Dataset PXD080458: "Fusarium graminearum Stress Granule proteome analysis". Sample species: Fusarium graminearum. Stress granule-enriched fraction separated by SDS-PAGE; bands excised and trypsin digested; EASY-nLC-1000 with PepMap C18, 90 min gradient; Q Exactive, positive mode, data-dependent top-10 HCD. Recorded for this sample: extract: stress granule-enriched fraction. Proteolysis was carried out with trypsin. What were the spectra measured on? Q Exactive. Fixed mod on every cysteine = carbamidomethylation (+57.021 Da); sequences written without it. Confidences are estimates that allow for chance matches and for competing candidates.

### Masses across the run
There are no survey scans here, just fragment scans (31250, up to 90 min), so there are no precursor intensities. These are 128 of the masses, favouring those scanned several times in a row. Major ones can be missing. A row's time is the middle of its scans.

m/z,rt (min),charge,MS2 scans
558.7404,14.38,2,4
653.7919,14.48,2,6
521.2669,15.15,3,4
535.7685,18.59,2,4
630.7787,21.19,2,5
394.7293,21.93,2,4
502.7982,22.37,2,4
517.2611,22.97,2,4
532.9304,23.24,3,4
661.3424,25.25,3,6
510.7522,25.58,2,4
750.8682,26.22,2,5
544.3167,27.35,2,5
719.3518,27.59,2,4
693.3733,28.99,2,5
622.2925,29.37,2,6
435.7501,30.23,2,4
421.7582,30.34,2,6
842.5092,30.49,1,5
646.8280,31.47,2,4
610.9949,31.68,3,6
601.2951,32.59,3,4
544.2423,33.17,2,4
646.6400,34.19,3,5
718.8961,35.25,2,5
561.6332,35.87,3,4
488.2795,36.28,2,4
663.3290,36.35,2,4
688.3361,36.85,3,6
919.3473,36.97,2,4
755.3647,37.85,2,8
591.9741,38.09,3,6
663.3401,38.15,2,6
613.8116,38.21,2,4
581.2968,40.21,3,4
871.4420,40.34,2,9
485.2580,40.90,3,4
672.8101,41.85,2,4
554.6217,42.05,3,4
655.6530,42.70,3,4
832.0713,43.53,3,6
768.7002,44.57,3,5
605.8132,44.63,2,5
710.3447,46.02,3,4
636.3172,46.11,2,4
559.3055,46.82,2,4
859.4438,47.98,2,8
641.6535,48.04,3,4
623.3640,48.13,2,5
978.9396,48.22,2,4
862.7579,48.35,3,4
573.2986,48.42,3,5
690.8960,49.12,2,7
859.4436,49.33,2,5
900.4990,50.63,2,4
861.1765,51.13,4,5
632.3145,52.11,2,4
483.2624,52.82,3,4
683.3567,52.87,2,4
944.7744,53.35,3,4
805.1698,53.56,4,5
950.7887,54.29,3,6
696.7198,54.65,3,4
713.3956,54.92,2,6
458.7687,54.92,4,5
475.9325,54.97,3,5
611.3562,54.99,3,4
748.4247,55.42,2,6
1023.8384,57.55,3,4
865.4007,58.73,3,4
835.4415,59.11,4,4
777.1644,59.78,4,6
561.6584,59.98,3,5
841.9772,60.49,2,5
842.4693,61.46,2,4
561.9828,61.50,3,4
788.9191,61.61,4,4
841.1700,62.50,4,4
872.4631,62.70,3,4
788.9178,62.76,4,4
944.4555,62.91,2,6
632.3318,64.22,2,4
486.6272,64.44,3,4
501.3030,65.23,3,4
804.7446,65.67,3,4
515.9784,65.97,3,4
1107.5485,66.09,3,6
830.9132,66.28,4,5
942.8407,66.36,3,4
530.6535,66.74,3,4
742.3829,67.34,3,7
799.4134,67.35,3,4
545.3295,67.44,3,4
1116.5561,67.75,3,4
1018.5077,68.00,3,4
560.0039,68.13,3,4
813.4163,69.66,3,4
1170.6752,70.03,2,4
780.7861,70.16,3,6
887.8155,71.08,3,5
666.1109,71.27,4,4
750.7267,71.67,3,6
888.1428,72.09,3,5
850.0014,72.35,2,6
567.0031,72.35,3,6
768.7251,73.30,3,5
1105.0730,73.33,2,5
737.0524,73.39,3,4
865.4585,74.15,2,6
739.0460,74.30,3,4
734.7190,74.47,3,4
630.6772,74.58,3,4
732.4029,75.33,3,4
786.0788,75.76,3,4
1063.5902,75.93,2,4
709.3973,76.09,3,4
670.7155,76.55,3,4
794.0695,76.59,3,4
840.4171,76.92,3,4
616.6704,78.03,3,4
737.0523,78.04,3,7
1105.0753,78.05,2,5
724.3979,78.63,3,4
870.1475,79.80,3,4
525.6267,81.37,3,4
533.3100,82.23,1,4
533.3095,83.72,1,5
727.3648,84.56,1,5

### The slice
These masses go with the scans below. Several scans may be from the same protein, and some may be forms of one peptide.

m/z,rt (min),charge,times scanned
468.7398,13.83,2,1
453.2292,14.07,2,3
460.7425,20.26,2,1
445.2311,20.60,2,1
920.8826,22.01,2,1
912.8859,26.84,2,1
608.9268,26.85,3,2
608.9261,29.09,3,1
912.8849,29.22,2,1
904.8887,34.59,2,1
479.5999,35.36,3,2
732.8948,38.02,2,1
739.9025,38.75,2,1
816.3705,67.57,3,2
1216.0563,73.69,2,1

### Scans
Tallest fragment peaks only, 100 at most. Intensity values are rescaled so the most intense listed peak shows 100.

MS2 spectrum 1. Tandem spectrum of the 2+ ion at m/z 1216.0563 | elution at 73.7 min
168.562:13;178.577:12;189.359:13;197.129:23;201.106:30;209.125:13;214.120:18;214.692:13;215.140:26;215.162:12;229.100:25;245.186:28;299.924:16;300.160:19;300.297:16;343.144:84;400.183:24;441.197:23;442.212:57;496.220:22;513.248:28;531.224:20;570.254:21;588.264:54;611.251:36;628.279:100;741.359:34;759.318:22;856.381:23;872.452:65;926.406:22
Possible identities:
1. EIESFYSTQVDEMPMNVADLI (confidence 60%)
2. anything else (confidence 40%)
Source protein: ATP-dependent RNA helicase eIF4A (FUG_LOCUS477295, A0A2H3FMM2, Gibberella zeae), if the peptide is right
Peak annotations: 215.140 (a2); 245.186 (y2); 343.144 (internal PMN); 400.183 (internal NVAD); 441.197 (b4-18); 442.212 (internal PMNV); 513.248 (internal PMNVA); 588.264 (b5-18); 628.279 (internal PMNVAD); 856.381 (b7); 872.452 (y8)

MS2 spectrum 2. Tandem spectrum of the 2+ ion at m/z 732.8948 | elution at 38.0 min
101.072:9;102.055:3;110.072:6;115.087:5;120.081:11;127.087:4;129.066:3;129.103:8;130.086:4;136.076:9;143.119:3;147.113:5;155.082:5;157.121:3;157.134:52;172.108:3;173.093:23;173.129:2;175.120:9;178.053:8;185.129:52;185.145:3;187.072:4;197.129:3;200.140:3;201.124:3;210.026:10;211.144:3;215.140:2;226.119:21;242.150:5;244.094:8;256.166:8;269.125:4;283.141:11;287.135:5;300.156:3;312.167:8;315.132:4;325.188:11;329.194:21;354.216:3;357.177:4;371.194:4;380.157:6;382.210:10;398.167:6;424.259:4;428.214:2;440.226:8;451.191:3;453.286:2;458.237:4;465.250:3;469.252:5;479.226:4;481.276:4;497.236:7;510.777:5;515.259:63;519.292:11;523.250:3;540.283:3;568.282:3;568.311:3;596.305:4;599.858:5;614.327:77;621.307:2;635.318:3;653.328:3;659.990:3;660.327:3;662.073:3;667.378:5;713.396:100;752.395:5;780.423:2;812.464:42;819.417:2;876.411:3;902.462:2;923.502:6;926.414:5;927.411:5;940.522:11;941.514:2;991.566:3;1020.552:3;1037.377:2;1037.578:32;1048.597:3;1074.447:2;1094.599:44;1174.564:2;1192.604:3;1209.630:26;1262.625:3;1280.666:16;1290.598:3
Possible identities:
1. ALADGPQVVVGT[Formyl]PGR (confidence 90%)
Source protein: ATP-dependent RNA helicase eIF4A (FUG_LOCUS477295, A0A2H3FMM2, Gibberella zeae)
Peak annotations: 101.072 (imm. Q); 127.087 (internal GP-28); 155.082 (internal GP); 157.134 (a2); 175.120 (y1); 185.129 (b2); 187.072 (internal AD); 226.119 (internal PQ); 244.094 (internal ADG); 256.166 (b3); 283.141 (internal GPQ); 300.156 (internal LAD); 312.167 (y3-17); 325.188 (internal PQV); 329.194 (y3); 357.177 (internal LADG); 371.194 (b4); 382.210 (internal GPQV); 398.167 (internal DGPQ); 424.259 (internal PQVV); 428.214 (b5); 440.226 (y4-18); 458.237 (y4); 510.777 (y10-17^2); 515.259 (y5); 519.292 (y10^2); 614.327 (y6); 635.318 (b7-18); 653.328 (b7); 713.396 (y7); 752.395 (b8); 812.464 (y8); 923.502 (y9-17); 940.522 (y9); 1020.552 (y10-17); 1037.578 (y10); 1094.599 (y11); 1192.604 (y12-17); 1209.630 (y12); 1280.666 (y13)

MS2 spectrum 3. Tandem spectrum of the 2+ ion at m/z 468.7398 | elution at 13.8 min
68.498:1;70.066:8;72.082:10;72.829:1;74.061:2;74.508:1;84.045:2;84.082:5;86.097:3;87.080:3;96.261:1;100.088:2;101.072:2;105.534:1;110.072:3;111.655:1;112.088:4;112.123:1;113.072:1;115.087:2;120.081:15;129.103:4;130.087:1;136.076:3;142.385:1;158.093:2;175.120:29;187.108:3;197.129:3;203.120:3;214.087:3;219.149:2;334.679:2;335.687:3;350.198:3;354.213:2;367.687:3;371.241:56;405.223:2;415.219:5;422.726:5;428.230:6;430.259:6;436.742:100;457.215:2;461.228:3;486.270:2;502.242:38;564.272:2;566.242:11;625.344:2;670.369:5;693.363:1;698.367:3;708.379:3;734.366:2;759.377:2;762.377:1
Possible identities:
1. FM[Oxidation]RDPVR (confidence 85%)
2. anything else (confidence 15%)
Source protein: ATP-dependent RNA helicase eIF4A (FUG_LOCUS477295, A0A2H3FMM2, Gibberella zeae)
Peak annotations: 70.066 (imm. P); 72.082 (imm. V); 112.088 (imm. R-17); 120.081 (imm. F); 158.093 (y1-17); 175.120 (y1); 354.213 (y3-17); 371.241 (y3); 436.742 (prec-64^2); 486.270 (y4); 502.242 (b4-64); 566.242 (b4); 625.344 (y5-17)

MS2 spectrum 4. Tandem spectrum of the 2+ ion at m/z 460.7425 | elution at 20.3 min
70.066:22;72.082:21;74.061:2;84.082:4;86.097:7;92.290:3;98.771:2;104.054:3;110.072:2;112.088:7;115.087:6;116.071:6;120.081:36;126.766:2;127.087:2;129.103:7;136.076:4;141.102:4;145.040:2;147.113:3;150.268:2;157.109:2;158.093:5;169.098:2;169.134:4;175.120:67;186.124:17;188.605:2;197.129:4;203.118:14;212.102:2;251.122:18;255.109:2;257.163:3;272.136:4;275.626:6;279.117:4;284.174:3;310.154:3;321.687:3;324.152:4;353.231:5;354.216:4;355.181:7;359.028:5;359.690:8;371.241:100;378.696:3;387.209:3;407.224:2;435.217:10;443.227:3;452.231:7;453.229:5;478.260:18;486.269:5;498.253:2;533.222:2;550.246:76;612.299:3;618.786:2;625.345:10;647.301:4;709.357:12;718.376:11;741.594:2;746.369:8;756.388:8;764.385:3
Relative to scan 3, the neutral mass is about 15.99 Da lighter. Shared peaks include scan 3's y1, y3 and y4. Shifted by that mass: scan 3's b4 to 550.246.
Possible identities:
1. FMRDPVR (confidence 99%)
Source protein: ATP-dependent RNA helicase eIF4A (FUG_LOCUS477295, A0A2H3FMM2, Gibberella zeae)
Peak annotations: 70.066 (imm. P); 72.082 (imm. V); 104.054 (imm. M); 112.088 (imm. R-17); 120.081 (imm. F); 157.109 (y1-18); 158.093 (y1-17); 169.134 (internal PV-28); 175.120 (y1); 197.129 (internal PV); 251.122 (a2); 257.163 (y2-17); 272.136 (internal RD); 275.626 (b4^2); 279.117 (b2); 321.687 (y5^2); 324.152 (b5^2); 353.231 (y3-18); 354.216 (y3-17); 371.241 (y3); 378.696 (y6-17^2); 387.209 (y6^2); 407.224 (a3); 435.217 (b3); 452.231 (prec-17^2); 486.269 (y4); 533.222 (b4-17); 550.246 (b4); 625.345 (y5-17); 647.301 (b5); 718.376 (a6); 746.369 (b6); 756.388 (y6-17)

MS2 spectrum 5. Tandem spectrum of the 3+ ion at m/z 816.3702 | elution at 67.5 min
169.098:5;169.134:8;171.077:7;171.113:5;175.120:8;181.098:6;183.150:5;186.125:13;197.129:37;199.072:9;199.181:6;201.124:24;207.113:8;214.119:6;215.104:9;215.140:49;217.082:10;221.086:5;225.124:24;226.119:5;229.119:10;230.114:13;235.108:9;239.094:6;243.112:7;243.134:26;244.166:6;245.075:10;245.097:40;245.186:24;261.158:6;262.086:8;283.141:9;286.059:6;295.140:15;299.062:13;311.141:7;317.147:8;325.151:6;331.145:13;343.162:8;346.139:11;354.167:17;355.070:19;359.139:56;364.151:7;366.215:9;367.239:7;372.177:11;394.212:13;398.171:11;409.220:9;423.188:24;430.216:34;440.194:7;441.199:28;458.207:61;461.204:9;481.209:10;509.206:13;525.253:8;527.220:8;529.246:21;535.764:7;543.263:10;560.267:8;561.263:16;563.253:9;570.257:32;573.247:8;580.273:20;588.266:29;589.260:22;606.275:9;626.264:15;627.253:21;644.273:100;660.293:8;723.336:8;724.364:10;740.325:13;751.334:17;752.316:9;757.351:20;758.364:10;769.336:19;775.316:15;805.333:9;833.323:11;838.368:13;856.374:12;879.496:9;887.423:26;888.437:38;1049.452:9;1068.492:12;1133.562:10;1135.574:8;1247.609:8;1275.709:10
Possible identities:
1. EIESFYSTQVDEMPM[Oxidation]NVADLI (confidence 85%)
2. anything else (confidence 15%)
Source protein: ATP-dependent RNA helicase eIF4A (FUG_LOCUS477295, A0A2H3FMM2, Gibberella zeae)
Peak annotations: 215.140 (a2); 225.124 (b2-18); 243.134 (b2); 245.186 (y2); 317.147 (internal STQ); 343.162 (internal QVD); 346.139 (internal ESF-18); 354.167 (b3-18); 359.139 (internal PM[Oxidation]N); 364.151 (internal ESF); 372.177 (b3); 398.171 (internal SFY); 441.199 (b4-18); 458.207 (internal PM[Oxidation]NV); 529.246 (internal PM[Oxidation]NVA); 588.266 (b5-18); 606.275 (b5); 644.273 (internal PM[Oxidation]NVAD); 751.334 (b6-18); 769.336 (b6); 838.368 (b7-18); 856.374 (b7); 888.437 (y8)

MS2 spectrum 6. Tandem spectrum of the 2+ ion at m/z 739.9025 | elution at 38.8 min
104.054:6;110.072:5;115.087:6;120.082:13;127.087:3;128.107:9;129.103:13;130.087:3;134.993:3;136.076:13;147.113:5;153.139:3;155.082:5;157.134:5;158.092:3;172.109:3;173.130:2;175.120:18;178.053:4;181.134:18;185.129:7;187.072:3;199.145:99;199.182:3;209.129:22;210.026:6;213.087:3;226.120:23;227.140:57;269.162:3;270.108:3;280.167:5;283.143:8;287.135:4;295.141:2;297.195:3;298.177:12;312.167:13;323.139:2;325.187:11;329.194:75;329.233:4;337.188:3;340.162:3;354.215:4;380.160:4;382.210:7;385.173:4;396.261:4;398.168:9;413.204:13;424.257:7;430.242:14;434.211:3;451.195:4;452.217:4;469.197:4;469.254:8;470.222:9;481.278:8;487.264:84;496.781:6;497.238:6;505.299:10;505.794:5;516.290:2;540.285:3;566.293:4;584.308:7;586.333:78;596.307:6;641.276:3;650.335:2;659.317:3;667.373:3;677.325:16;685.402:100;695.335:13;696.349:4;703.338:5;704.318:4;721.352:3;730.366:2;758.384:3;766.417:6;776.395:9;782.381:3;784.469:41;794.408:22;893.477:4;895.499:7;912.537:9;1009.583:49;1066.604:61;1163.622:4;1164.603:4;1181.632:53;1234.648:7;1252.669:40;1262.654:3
Possible identities:
1. [Acetyl]-ALADGPQVVVGTPGR (confidence 75%)
2. anything else (confidence 25%)
Source protein: ATP-dependent RNA helicase eIF4A (FUG_LOCUS477295, A0A2H3FMM2, Gibberella zeae), if the peptide is right
Peak annotations: 127.087 (internal GP-28); 155.082 (internal GP); 157.134 (internal LA-28); 158.092 (y1-17); 175.120 (y1); 185.129 (internal LA); 187.072 (internal AD); 199.145 (a2); 209.129 (b2-18); 226.120 (internal PQ); 227.140 (b2); 270.108 (internal DGP); 280.167 (b3-18); 283.143 (internal GPQ); 298.177 (b3); 312.167 (y3-17); 325.187 (internal PQV); 329.194 (y3); 382.210 (internal GPQV); 398.168 (internal DGPQ); 413.204 (b4); 424.257 (internal PQVV); 430.242 (y4); 452.217 (b5-18); 469.254 (y5-18); 470.222 (b5); 487.264 (y5); 496.781 (y10-17^2); 505.299 (y10^2); 586.333 (y6); 677.325 (b7-18); 685.402 (y7); 695.335 (b7); 766.417 (a8); 776.395 (b8-18); 784.469 (y8); 794.408 (b8); 893.477 (b9); 895.499 (y9-17); 912.537 (y9); 1009.583 (y10); 1066.604 (y11); 1163.622 (y12-18); 1164.603 (y12-17); 1181.632 (y12); 1234.648 (y13-18); 1252.669 (y13)

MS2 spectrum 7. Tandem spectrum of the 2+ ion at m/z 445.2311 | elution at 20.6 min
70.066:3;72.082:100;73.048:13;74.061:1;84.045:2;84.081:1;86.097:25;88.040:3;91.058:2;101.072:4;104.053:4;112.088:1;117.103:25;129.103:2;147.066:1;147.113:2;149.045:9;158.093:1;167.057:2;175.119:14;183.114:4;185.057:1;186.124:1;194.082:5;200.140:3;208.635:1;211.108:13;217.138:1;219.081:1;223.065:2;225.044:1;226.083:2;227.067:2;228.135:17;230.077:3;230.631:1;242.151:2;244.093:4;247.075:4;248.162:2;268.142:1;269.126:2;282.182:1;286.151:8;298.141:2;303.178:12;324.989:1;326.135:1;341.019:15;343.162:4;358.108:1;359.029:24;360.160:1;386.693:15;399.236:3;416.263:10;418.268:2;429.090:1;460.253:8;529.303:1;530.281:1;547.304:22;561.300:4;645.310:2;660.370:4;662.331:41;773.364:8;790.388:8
Possible identities:
1. VQDMIQR (confidence 99%)
Source protein: ATP-dependent RNA helicase eIF4A (FUG_LOCUS477295, A0A2H3FMM2, Gibberella zeae)
Peak annotations: 72.082 (imm. V); 84.045 (imm. Q-17); 86.097 (imm. L/I); 88.040 (imm. D); 101.072 (imm. Q); 104.053 (imm. M); 112.088 (imm. R-17); 158.093 (y1-17); 175.119 (y1); 200.140 (a2); 211.108 (b2-17); 219.081 (internal DM-28); 228.135 (b2); 242.151 (internal IQ); 244.093 (internal QD); 247.075 (internal DM); 286.151 (y2-17); 303.178 (y2); 326.135 (b3-17); 343.162 (b3); 360.160 (internal DMI); 386.693 (y6-18^2); 399.236 (y3-17); 416.263 (y3); 530.281 (y4-17); 547.304 (y4); 645.310 (y5-17); 662.331 (y5); 773.364 (y6-17); 790.388 (y6)

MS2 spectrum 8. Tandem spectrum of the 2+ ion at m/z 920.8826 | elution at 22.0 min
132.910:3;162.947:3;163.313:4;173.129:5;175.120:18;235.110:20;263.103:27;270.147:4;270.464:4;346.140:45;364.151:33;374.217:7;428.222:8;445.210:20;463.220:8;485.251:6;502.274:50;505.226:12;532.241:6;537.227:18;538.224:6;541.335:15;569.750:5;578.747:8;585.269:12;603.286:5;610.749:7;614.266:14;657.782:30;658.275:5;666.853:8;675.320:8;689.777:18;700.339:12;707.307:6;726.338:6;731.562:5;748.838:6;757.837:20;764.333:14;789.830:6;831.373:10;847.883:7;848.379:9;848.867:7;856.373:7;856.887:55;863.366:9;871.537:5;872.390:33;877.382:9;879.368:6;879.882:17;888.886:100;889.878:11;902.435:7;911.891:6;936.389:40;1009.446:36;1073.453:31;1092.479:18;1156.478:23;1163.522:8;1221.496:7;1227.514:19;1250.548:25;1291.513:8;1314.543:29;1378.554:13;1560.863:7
Possible identities:
1. DFTVSAM[Oxidation]HGDM[Oxidation]DQAQR (confidence 99%)
Source protein: ATP-dependent RNA helicase eIF4A (FUG_LOCUS477295, A0A2H3FMM2, Gibberella zeae)
Peak annotations: 175.120 (y1); 235.110 (a2); 263.103 (b2); 346.140 (b3-18); 364.151 (b3); 374.217 (y3); 445.210 (b4-18); 463.220 (b4); 485.251 (y4-17); 502.274 (y4); 505.226 (y9-64^2); 532.241 (b5-18); 537.227 (y9^2); 578.747 (y10-64^2); 603.286 (b6-18); 610.749 (y10^2); 657.782 (y12-64^2); 689.777 (y12^2); 700.339 (y6-64); 757.837 (y14-64^2); 764.333 (y6); 789.830 (y14^2); 831.373 (y15-64^2); 863.366 (y15^2); 872.390 (y8-64); 879.368 (y7); 888.886 (prec-64^2); 911.891 (prec-18^2); 936.389 (y8); 1009.446 (y9-64); 1073.453 (y9); 1156.478 (y10-64); 1227.514 (y11-64); 1291.513 (y11); 1378.554 (y12)

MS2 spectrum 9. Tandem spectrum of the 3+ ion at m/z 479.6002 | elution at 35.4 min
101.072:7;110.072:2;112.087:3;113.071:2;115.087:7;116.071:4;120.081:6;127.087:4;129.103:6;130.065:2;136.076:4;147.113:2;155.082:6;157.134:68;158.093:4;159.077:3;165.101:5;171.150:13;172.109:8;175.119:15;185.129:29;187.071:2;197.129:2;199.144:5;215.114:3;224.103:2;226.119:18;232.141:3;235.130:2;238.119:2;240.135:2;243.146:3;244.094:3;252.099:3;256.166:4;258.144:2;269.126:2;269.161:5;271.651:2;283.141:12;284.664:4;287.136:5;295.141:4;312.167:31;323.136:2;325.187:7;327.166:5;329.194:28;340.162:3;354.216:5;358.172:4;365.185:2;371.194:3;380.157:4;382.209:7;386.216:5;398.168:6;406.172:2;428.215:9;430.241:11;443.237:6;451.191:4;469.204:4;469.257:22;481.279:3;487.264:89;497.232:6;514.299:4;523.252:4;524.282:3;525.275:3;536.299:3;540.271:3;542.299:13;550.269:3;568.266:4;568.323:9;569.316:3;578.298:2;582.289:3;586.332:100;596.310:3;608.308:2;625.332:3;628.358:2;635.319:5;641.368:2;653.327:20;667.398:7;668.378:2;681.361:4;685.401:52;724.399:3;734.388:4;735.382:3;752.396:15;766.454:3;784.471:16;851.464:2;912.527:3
Relative to scan 2, this peptide measures about 28.00 Da lighter. The peaks in common include scan 2's b2, b3, b4, b5, b7, b8, y1 and y3. Shifted by that mass: scan 2's y4 to 430.241, y5 to 487.264, y6 to 586.332, y7 to 685.401, y8 to 784.471.
Possible identities:
1. ALADGPQVVVGTPGR (confidence 99%)
Source protein: ATP-dependent RNA helicase eIF4A (FUG_LOCUS477295, A0A2H3FMM2, Gibberella zeae)
Peak annotations: 101.072 (imm. Q); 112.087 (imm. R-17); 127.087 (internal GP-28); 155.082 (internal GP); 157.134 (a2); 158.093 (y1-17); 159.077 (internal GT); 165.101 (y3^2); 171.150 (internal VV-28); 175.119 (y1); 185.129 (b2); 187.071 (internal AD); 199.144 (internal VV); 215.114 (y2-17); 226.119 (internal PQ); 232.141 (y2); 235.130 (y5-18^2); 240.135 (internal VGT-18); 244.094 (internal ADG); 256.166 (b3); 258.144 (internal VGT); 283.141 (internal GPQ); 284.664 (y6-18^2); 312.167 (y3-17); 325.187 (internal PQV); 329.194 (y3); 371.194 (b4); 382.209 (internal GPQV); 398.168 (internal DGPQ); 428.215 (b5); 430.241 (y4); 469.257 (y5-18); 487.264 (y5); 568.323 (y6-18); 586.332 (y6); 625.332 (a7); 635.319 (b7-18); 653.327 (b7); 668.378 (y7-17); 685.401 (y7); 724.399 (a8); 734.388 (b8-18); 752.396 (b8); 766.454 (y8-18); 784.471 (y8); 851.464 (b9); 912.527 (y9)

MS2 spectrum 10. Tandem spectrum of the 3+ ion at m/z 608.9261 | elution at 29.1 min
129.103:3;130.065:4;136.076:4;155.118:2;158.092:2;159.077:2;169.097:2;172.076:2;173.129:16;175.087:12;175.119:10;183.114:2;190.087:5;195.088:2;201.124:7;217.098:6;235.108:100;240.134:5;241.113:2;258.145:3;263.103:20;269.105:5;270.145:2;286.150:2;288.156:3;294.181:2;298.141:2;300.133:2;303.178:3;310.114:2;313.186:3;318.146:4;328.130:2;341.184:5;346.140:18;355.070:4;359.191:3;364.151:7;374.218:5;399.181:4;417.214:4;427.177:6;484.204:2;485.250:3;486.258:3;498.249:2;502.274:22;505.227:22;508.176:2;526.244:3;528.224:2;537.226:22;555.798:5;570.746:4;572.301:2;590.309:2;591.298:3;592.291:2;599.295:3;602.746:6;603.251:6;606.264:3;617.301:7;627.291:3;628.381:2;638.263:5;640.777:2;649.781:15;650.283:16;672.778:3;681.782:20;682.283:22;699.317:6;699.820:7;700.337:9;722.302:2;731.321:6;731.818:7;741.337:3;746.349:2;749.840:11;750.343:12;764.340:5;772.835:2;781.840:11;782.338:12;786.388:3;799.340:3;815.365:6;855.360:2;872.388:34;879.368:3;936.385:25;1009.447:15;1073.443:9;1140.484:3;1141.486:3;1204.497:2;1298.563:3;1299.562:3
Compared with scan 8, the neutral mass is about 15.99 Da lighter. The peaks in common include that scan's y1, y3, y4, y6, y7, y8, y9 and y9^2. Shifted by that mass, divided by the ion's charge: scan 8's y10^2 to 602.746, y12^2 to 681.782, y14^2 to 781.840.
Possible identities:
1. DFTVSAMHGDM[Oxidation]DQAQR (confidence 99%)
Source protein: ATP-dependent RNA helicase eIF4A (FUG_LOCUS477295, A0A2H3FMM2, Gibberella zeae)
Peak annotations: 158.092 (y1-17); 159.077 (internal SA); 173.129 (internal TV-28); 175.119 (y1); 183.114 (internal TV-18); 195.088 (internal HG); 201.124 (internal TV); 235.108 (a2); 240.134 (internal VSA-18); 241.113 (internal MH-28); 258.145 (internal VSA); 263.103 (b2); 269.105 (internal MH); 270.145 (internal TVS-18); 286.150 (y2-17); 288.156 (internal TVS); 303.178 (y2); 310.114 (internal HGD); 346.140 (b3-18); 359.191 (internal TVSA); 364.151 (b3); 374.218 (y3); 427.177 (internal SAMH); 485.250 (y4-17); 502.274 (y4); 505.227 (y9-64^2); 528.224 (y9-18^2); 537.226 (y9^2); 570.746 (y10-64^2); 599.295 (y5-18); 602.746 (y10^2); 603.251 (prec-17^3); 606.264 (y11-64^2); 617.301 (y5); 638.263 (y11^2); 649.781 (y12-64^2); 650.283 (y12-64^2 13C); 672.778 (y12-18^2); 681.782 (y12^2); 682.283 (y12^2 13C); 699.317 (y13-64^2); 699.820 (y13-64^2 13C); 700.337 (y6-64); 731.321 (y13^2); 731.818 (y13^2 13C); 749.840 (y14-64^2); 750.343 (y14-64^2 13C); 764.340 (y6); 772.835 (y14-18^2); 781.840 (y14^2); 782.338 (y14^2 13C); 815.365 (y7-64); 872.388 (y8-64); 879.368 (y7); 936.385 (y8); 1009.447 (y9-64); 1073.443 (y9); 1140.484 (y10-64); 1141.486 (y10-64 13C); 1298.563 (y12-64); 1299.562 (y12-64 13C)

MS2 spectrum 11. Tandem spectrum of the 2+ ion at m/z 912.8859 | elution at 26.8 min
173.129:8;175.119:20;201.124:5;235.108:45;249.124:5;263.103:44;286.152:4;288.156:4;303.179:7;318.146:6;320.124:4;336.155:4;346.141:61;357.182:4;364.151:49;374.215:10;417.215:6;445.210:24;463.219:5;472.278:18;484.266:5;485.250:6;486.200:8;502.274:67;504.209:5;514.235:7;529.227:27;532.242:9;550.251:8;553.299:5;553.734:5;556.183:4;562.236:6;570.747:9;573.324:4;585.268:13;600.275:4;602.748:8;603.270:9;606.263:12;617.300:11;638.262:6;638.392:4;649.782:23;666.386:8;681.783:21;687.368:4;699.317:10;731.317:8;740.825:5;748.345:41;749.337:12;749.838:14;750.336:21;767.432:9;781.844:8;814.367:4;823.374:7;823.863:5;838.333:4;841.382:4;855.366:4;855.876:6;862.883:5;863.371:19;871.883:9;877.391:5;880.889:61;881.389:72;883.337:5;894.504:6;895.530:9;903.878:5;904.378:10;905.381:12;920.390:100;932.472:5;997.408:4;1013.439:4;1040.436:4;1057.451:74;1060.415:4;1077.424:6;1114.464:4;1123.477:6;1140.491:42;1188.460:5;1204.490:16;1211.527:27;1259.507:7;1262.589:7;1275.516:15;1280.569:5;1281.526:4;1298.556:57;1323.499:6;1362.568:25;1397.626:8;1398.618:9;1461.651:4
The same neutral mass as scan 10, in a different charge state, but 2 min earlier. A modification may sit on another residue here, which would move the fragments between the two sites. Shared peaks include scan 10's y3, y4, y5, y10^2, y11^2, y12^2, y13^2 and y14^2.
Possible identities:
1. DFTVSAM[Oxidation]HGDMDQAQR (confidence 99%)
Source protein: ATP-dependent RNA helicase eIF4A (FUG_LOCUS477295, A0A2H3FMM2, Gibberella zeae)
Peak annotations: 173.129 (internal TV-28); 175.119 (y1); 201.124 (internal TV); 235.108 (a2); 249.124 (internal FT); 263.103 (b2); 286.152 (y2-17); 288.156 (internal TVS); 303.179 (y2); 336.155 (a3); 346.141 (b3-18); 364.151 (b3); 374.215 (y3); 445.210 (b4-18); 463.219 (b4); 484.266 (y4-18); 485.250 (y4-17); 502.274 (y4); 529.227 (y9^2); 532.242 (b5-18); 550.251 (b5); 570.747 (y10-64^2); 600.275 (y5-17); 602.748 (y10^2); 603.270 (b6-18); 606.263 (y11-64^2); 617.300 (y5); 638.262 (y11^2); 649.782 (y12-64^2); 681.783 (y12^2); 699.317 (y13-64^2); 731.317 (y13^2); 748.345 (y6); 749.838 (y14-64^2); 750.336 (y14-64^2 13C); 781.844 (y14^2); 823.374 (y15-64^2); 841.382 (b8-64); 855.366 (y15^2); 863.371 (y7); 877.391 (a8); 880.889 (prec-64^2); 881.389 (prec-64^2 13C); 903.878 (prec-18^2); 904.378 (prec-17^2); 905.381 (b8); 920.390 (y8); 1013.439 (b10-64); 1040.436 (y9-17); 1057.451 (y9); 1077.424 (b10); 1140.491 (y10-64); 1204.490 (y10); 1211.527 (y11-64); 1259.507 (b12-64); 1275.516 (y11); 1298.556 (y12-64); 1323.499 (b12); 1362.568 (y12); 1397.626 (y13-64); 1398.618 (y13-64 13C)

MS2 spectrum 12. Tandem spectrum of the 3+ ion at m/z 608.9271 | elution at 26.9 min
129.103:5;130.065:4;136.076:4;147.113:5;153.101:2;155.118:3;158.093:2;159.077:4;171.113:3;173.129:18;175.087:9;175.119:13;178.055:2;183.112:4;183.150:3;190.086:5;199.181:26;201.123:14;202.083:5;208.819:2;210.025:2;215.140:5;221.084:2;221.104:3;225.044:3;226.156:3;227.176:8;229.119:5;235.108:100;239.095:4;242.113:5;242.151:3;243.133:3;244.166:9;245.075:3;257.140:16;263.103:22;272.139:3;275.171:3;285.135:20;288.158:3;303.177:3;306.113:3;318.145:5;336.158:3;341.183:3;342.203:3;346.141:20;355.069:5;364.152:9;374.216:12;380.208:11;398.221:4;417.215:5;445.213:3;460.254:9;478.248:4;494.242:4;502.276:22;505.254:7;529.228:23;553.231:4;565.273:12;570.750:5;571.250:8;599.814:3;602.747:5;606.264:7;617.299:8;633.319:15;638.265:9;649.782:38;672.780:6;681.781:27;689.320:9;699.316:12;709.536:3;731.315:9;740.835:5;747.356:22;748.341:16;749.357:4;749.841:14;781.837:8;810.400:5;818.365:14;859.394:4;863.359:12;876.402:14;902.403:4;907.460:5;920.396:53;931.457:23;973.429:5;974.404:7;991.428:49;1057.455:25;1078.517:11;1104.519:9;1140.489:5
Same neutral mass as scan 11, at another charge and at about the same time. Recurring here: that scan's y8, y9, y9^2, y10^2, y11^2, y12^2, y13^2 and y14^2.
Possible identities:
1. DFTVSAM[Oxidation]HGDMDQAQR (confidence 99%)
Source protein: ATP-dependent RNA helicase eIF4A (FUG_LOCUS477295, A0A2H3FMM2, Gibberella zeae)
Peak annotations: 158.093 (y1-17); 159.077 (internal SA); 173.129 (internal TV-28); 175.119 (y1); 183.112 (internal TV-18); 201.123 (internal TV); 235.108 (a2); 263.103 (b2); 288.158 (internal TVS); 303.177 (y2); 306.113 (internal SAM[Oxidation]); 336.158 (a3); 346.141 (b3-18); 364.152 (b3); 374.216 (y3); 445.213 (b4-18); 502.276 (y4); 529.228 (y9^2); 570.750 (y10-64^2); 602.747 (y10^2); 606.264 (y11-64^2); 617.299 (y5); 638.265 (y11^2); 649.782 (y12-64^2); 672.780 (y12-18^2); 681.781 (y12^2); 699.316 (y13-64^2); 731.315 (y13^2); 748.341 (y6); 749.841 (y14-64^2); 781.837 (y14^2); 863.359 (y7); 920.396 (y8); 1057.455 (y9); 1140.489 (y10-64)

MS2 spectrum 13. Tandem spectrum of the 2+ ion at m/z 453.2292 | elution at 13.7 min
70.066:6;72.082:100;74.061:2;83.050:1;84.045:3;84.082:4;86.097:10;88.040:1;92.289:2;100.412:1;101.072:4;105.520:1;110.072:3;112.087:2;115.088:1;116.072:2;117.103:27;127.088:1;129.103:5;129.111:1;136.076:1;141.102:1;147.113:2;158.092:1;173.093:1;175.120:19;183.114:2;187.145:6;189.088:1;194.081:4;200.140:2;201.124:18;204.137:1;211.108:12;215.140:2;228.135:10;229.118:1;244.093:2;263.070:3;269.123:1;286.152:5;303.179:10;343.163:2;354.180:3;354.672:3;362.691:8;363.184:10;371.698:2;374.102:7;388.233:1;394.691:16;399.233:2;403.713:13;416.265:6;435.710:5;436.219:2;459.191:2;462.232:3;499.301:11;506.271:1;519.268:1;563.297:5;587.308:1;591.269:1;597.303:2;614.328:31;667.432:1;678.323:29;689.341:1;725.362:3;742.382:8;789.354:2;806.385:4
Compared with scan 7, this peptide measures about 16.00 Da heavier. The peaks in common include scan 7's b2, b3, y1, y2 and y3. Shifted by that mass: that scan's y4 to 563.297, y5 to 678.323, y6 to 806.385.
Possible identities:
1. VQDM[Oxidation]IQR (confidence 99%)
Source protein: ATP-dependent RNA helicase eIF4A (FUG_LOCUS477295, A0A2H3FMM2, Gibberella zeae)
Peak annotations: 72.082 (imm. V); 84.045 (imm. Q-17); 86.097 (imm. L/I); 88.040 (imm. D); 101.072 (imm. Q); 112.087 (imm. R-17); 158.092 (y1-17); 175.120 (y1); 200.140 (a2); 211.108 (b2-17); 228.135 (b2); 244.093 (internal QD); 263.070 (internal DM[Oxidation]); 286.152 (y2-17); 303.179 (y2); 343.163 (b3); 394.691 (y6-18^2); 399.233 (y3-17); 416.265 (y3); 499.301 (y4-64); 563.297 (y4); 614.328 (y5-64); 678.323 (y5); 742.382 (y6-64); 789.354 (y6-17); 806.385 (y6)

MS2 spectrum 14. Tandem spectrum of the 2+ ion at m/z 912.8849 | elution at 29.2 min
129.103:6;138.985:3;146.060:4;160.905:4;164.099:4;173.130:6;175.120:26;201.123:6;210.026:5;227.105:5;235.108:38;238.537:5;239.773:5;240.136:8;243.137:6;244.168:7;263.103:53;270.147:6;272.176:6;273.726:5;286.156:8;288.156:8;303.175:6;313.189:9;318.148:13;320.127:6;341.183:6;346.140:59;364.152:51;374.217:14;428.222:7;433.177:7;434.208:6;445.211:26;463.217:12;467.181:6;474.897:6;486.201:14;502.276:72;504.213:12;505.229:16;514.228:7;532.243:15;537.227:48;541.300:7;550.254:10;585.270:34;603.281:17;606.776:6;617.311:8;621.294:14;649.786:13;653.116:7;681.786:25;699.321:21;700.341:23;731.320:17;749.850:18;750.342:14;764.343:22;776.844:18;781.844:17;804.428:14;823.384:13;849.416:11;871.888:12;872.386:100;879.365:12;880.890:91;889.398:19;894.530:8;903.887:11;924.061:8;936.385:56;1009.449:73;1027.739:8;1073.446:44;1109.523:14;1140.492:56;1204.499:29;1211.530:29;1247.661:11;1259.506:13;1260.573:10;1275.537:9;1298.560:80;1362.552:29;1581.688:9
The same neutral mass as scan 10, at another charge and at about the same time. The peaks in common include scan 10's y6, y7, y8, y9, y9^2, y12^2, y13^2 and y14^2.
Possible identities:
1. DFTVSAMHGDM[Oxidation]DQAQR (confidence 99%)
Source protein: ATP-dependent RNA helicase eIF4A (FUG_LOCUS477295, A0A2H3FMM2, Gibberella zeae)
Peak annotations: 173.130 (internal TV-28); 175.120 (y1); 201.123 (internal TV); 235.108 (a2); 263.103 (b2); 270.147 (internal TVS-18); 286.156 (y2-17); 288.156 (internal TVS); 303.175 (y2); 346.140 (b3-18); 364.152 (b3); 374.217 (y3); 445.211 (b4-18); 463.217 (b4); 502.276 (y4); 505.229 (y9-64^2); 532.243 (b5-18); 537.227 (y9^2); 550.254 (b5); 603.281 (b6-18); 617.311 (y5); 621.294 (b6); 649.786 (y12-64^2); 681.786 (y12^2); 699.321 (y13-64^2); 700.341 (y6-64); 731.320 (y13^2); 764.343 (y6); 781.844 (y14^2); 872.386 (y8-64); 879.365 (y7); 880.890 (prec-64^2); 889.398 (b8); 903.887 (prec-18^2); 936.385 (y8); 1009.449 (y9-64); 1073.446 (y9); 1140.492 (y10-64); 1204.499 (y10); 1211.530 (y11-64); 1259.506 (b12-64); 1275.537 (y11); 1298.560 (y12-64); 1362.552 (y12)

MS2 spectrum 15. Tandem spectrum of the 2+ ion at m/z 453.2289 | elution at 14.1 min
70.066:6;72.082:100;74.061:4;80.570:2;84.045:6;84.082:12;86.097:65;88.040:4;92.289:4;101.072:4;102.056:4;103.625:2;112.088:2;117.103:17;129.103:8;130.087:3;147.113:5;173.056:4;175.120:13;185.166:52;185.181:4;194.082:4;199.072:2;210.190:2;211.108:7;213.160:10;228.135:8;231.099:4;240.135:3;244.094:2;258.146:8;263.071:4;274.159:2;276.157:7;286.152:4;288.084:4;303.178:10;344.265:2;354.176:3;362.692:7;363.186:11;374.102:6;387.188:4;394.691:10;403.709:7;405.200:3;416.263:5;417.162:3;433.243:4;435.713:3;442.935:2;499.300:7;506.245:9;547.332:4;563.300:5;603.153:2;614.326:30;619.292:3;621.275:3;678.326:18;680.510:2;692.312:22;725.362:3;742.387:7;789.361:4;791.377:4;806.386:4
The same precursor as scan 13 and at about the same time. The peaks in common include that scan's b2, y1, y2, y3, y4, y5 and y6.
Possible identities:
1. VQDM[Oxidation]IQR (confidence 99%)
Source protein: ATP-dependent RNA helicase eIF4A (FUG_LOCUS477295, A0A2H3FMM2, Gibberella zeae)
Peak annotations: 72.082 (imm. V); 84.045 (imm. Q-17); 86.097 (imm. L/I); 88.040 (imm. D); 101.072 (imm. Q); 112.088 (imm. R-17); 175.120 (y1); 211.108 (b2-17); 228.135 (b2); 244.094 (internal QD); 263.071 (internal DM[Oxidation]); 286.152 (y2-17); 303.178 (y2); 394.691 (y6-18^2); 416.263 (y3); 499.300 (y4-64); 563.300 (y4); 614.326 (y5-64); 678.326 (y5); 742.387 (y6-64); 789.361 (y6-17); 806.386 (y6)

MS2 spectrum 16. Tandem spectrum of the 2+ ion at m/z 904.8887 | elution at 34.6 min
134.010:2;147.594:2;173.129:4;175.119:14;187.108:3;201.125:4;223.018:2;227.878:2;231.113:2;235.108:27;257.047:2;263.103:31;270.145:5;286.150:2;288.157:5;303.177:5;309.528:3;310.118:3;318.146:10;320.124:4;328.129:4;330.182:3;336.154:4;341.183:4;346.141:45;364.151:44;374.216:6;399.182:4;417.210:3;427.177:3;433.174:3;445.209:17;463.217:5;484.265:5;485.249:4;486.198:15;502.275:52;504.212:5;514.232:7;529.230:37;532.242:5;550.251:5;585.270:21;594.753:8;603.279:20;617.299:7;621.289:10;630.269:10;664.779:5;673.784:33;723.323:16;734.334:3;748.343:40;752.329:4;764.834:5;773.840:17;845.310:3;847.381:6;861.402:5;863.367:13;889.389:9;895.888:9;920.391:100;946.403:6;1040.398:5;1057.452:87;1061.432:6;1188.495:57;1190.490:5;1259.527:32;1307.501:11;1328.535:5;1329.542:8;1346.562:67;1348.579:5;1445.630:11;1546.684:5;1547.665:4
Relative to scan 14, the neutral mass is about 15.99 Da lighter. Recurring here: that scan's b5, b6, b8, y1, y2, y3, y4 and y5. Shifted by that mass, divided by the ion's charge: that scan's y6 to 748.343, y7 to 863.367, y8 to 920.391, y9 to 1057.452, y9^2 to 529.230.
Possible identities:
1. DFTVSAMHGDMDQAQR (confidence 99%)
Source protein: ATP-dependent RNA helicase eIF4A (FUG_LOCUS477295, A0A2H3FMM2, Gibberella zeae)
Peak annotations: 173.129 (internal TV-28); 175.119 (y1); 187.108 (internal VS); 201.125 (internal TV); 235.108 (a2); 263.103 (b2); 270.145 (internal TVS-18); 286.150 (y2-17); 288.157 (internal TVS); 303.177 (y2); 310.118 (internal HGD); 336.154 (a3); 346.141 (b3-18); 364.151 (b3); 374.216 (y3); 427.177 (internal SAMH); 445.209 (b4-18); 463.217 (b4); 484.265 (y4-18); 485.249 (y4-17); 502.275 (y4); 529.230 (y9^2); 532.242 (b5-18); 550.251 (b5); 594.753 (y10^2); 603.279 (b6-18); 617.299 (y5); 621.289 (b6); 630.269 (y11^2); 664.779 (y12-18^2); 673.784 (y12^2); 723.323 (y13^2); 748.343 (y6); 752.329 (b7); 764.834 (y14-18^2); 773.840 (y14^2); 847.381 (y15^2); 863.367 (y7); 889.389 (b8); 895.888 (prec-18^2); 920.391 (y8); 946.403 (b9); 1057.452 (y9); 1061.432 (b10); 1188.495 (y10); 1259.527 (y11); 1307.501 (b12); 1329.542 (y12-17); 1346.562 (y12); 1445.630 (y13); 1546.684 (y14)

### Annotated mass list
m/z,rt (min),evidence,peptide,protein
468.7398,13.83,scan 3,FM[Oxidation]RDPVR,ATP-dependent RNA helicase eIF4A (A0A2H3FMM2)
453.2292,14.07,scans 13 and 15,VQDM[Oxidation]IQR,ATP-dependent RNA helicase eIF4A (A0A2H3FMM2)
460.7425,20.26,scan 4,FMRDPVR,ATP-dependent RNA helicase eIF4A (A0A2H3FMM2)
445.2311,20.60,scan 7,VQDMIQR,ATP-dependent RNA helicase eIF4A (A0A2H3FMM2)
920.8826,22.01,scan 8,DFTVSAM[Oxidation]HGDM[Oxidation]DQAQR,ATP-dependent RNA helicase eIF4A (A0A2H3FMM2)
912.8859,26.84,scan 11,DFTVSAM[Oxidation]HGDMDQAQR,ATP-dependent RNA helicase eIF4A (A0A2H3FMM2)
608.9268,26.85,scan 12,DFTVSAM[Oxidation]HGDMDQAQR,ATP-dependent RNA helicase eIF4A (A0A2H3FMM2)
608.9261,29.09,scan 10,DFTVSAMHGDM[Oxidation]DQAQR,ATP-dependent RNA helicase eIF4A (A0A2H3FMM2)
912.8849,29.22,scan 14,DFTVSAMHGDM[Oxidation]DQAQR,ATP-dependent RNA helicase eIF4A (A0A2H3FMM2)
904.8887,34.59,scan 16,DFTVSAMHGDMDQAQR,ATP-dependent RNA helicase eIF4A (A0A2H3FMM2)
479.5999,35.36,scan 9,ALADGPQVVVGTPGR,ATP-dependent RNA helicase eIF4A (A0A2H3FMM2)
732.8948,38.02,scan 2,ALADGPQVVVGT[Formyl]PGR,ATP-dependent RNA helicase eIF4A (A0A2H3FMM2)
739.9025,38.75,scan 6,[Acetyl]-ALADGPQVVVGTPGR (uncertain),"ATP-dependent RNA helicase eIF4A (A0A2H3FMM2), if the peptide is right"
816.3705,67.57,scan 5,EIESFYSTQVDEMPM[Oxidation]NVADLI,ATP-dependent RNA helicase eIF4A (A0A2H3FMM2)
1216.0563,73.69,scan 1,EIESFYSTQVDEMPMNVADLI (uncertain),"ATP-dependent RNA helicase eIF4A (A0A2H3FMM2), if the peptide is right"

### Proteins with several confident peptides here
- Scans 2, 3, 4, 5, 7, 8, 9, 10, 11, 12, 13, 14, 15 and 16: 5 peptides of ATP-dependent RNA helicase eIF4A (FUG_LOCUS477295, A0A2H3FMM2, Gibberella zeae). These scans cover residues 137-158, 217-223, 286-301 and 376-396 of its 396 residues. Scans 1 and 6 may belong here too.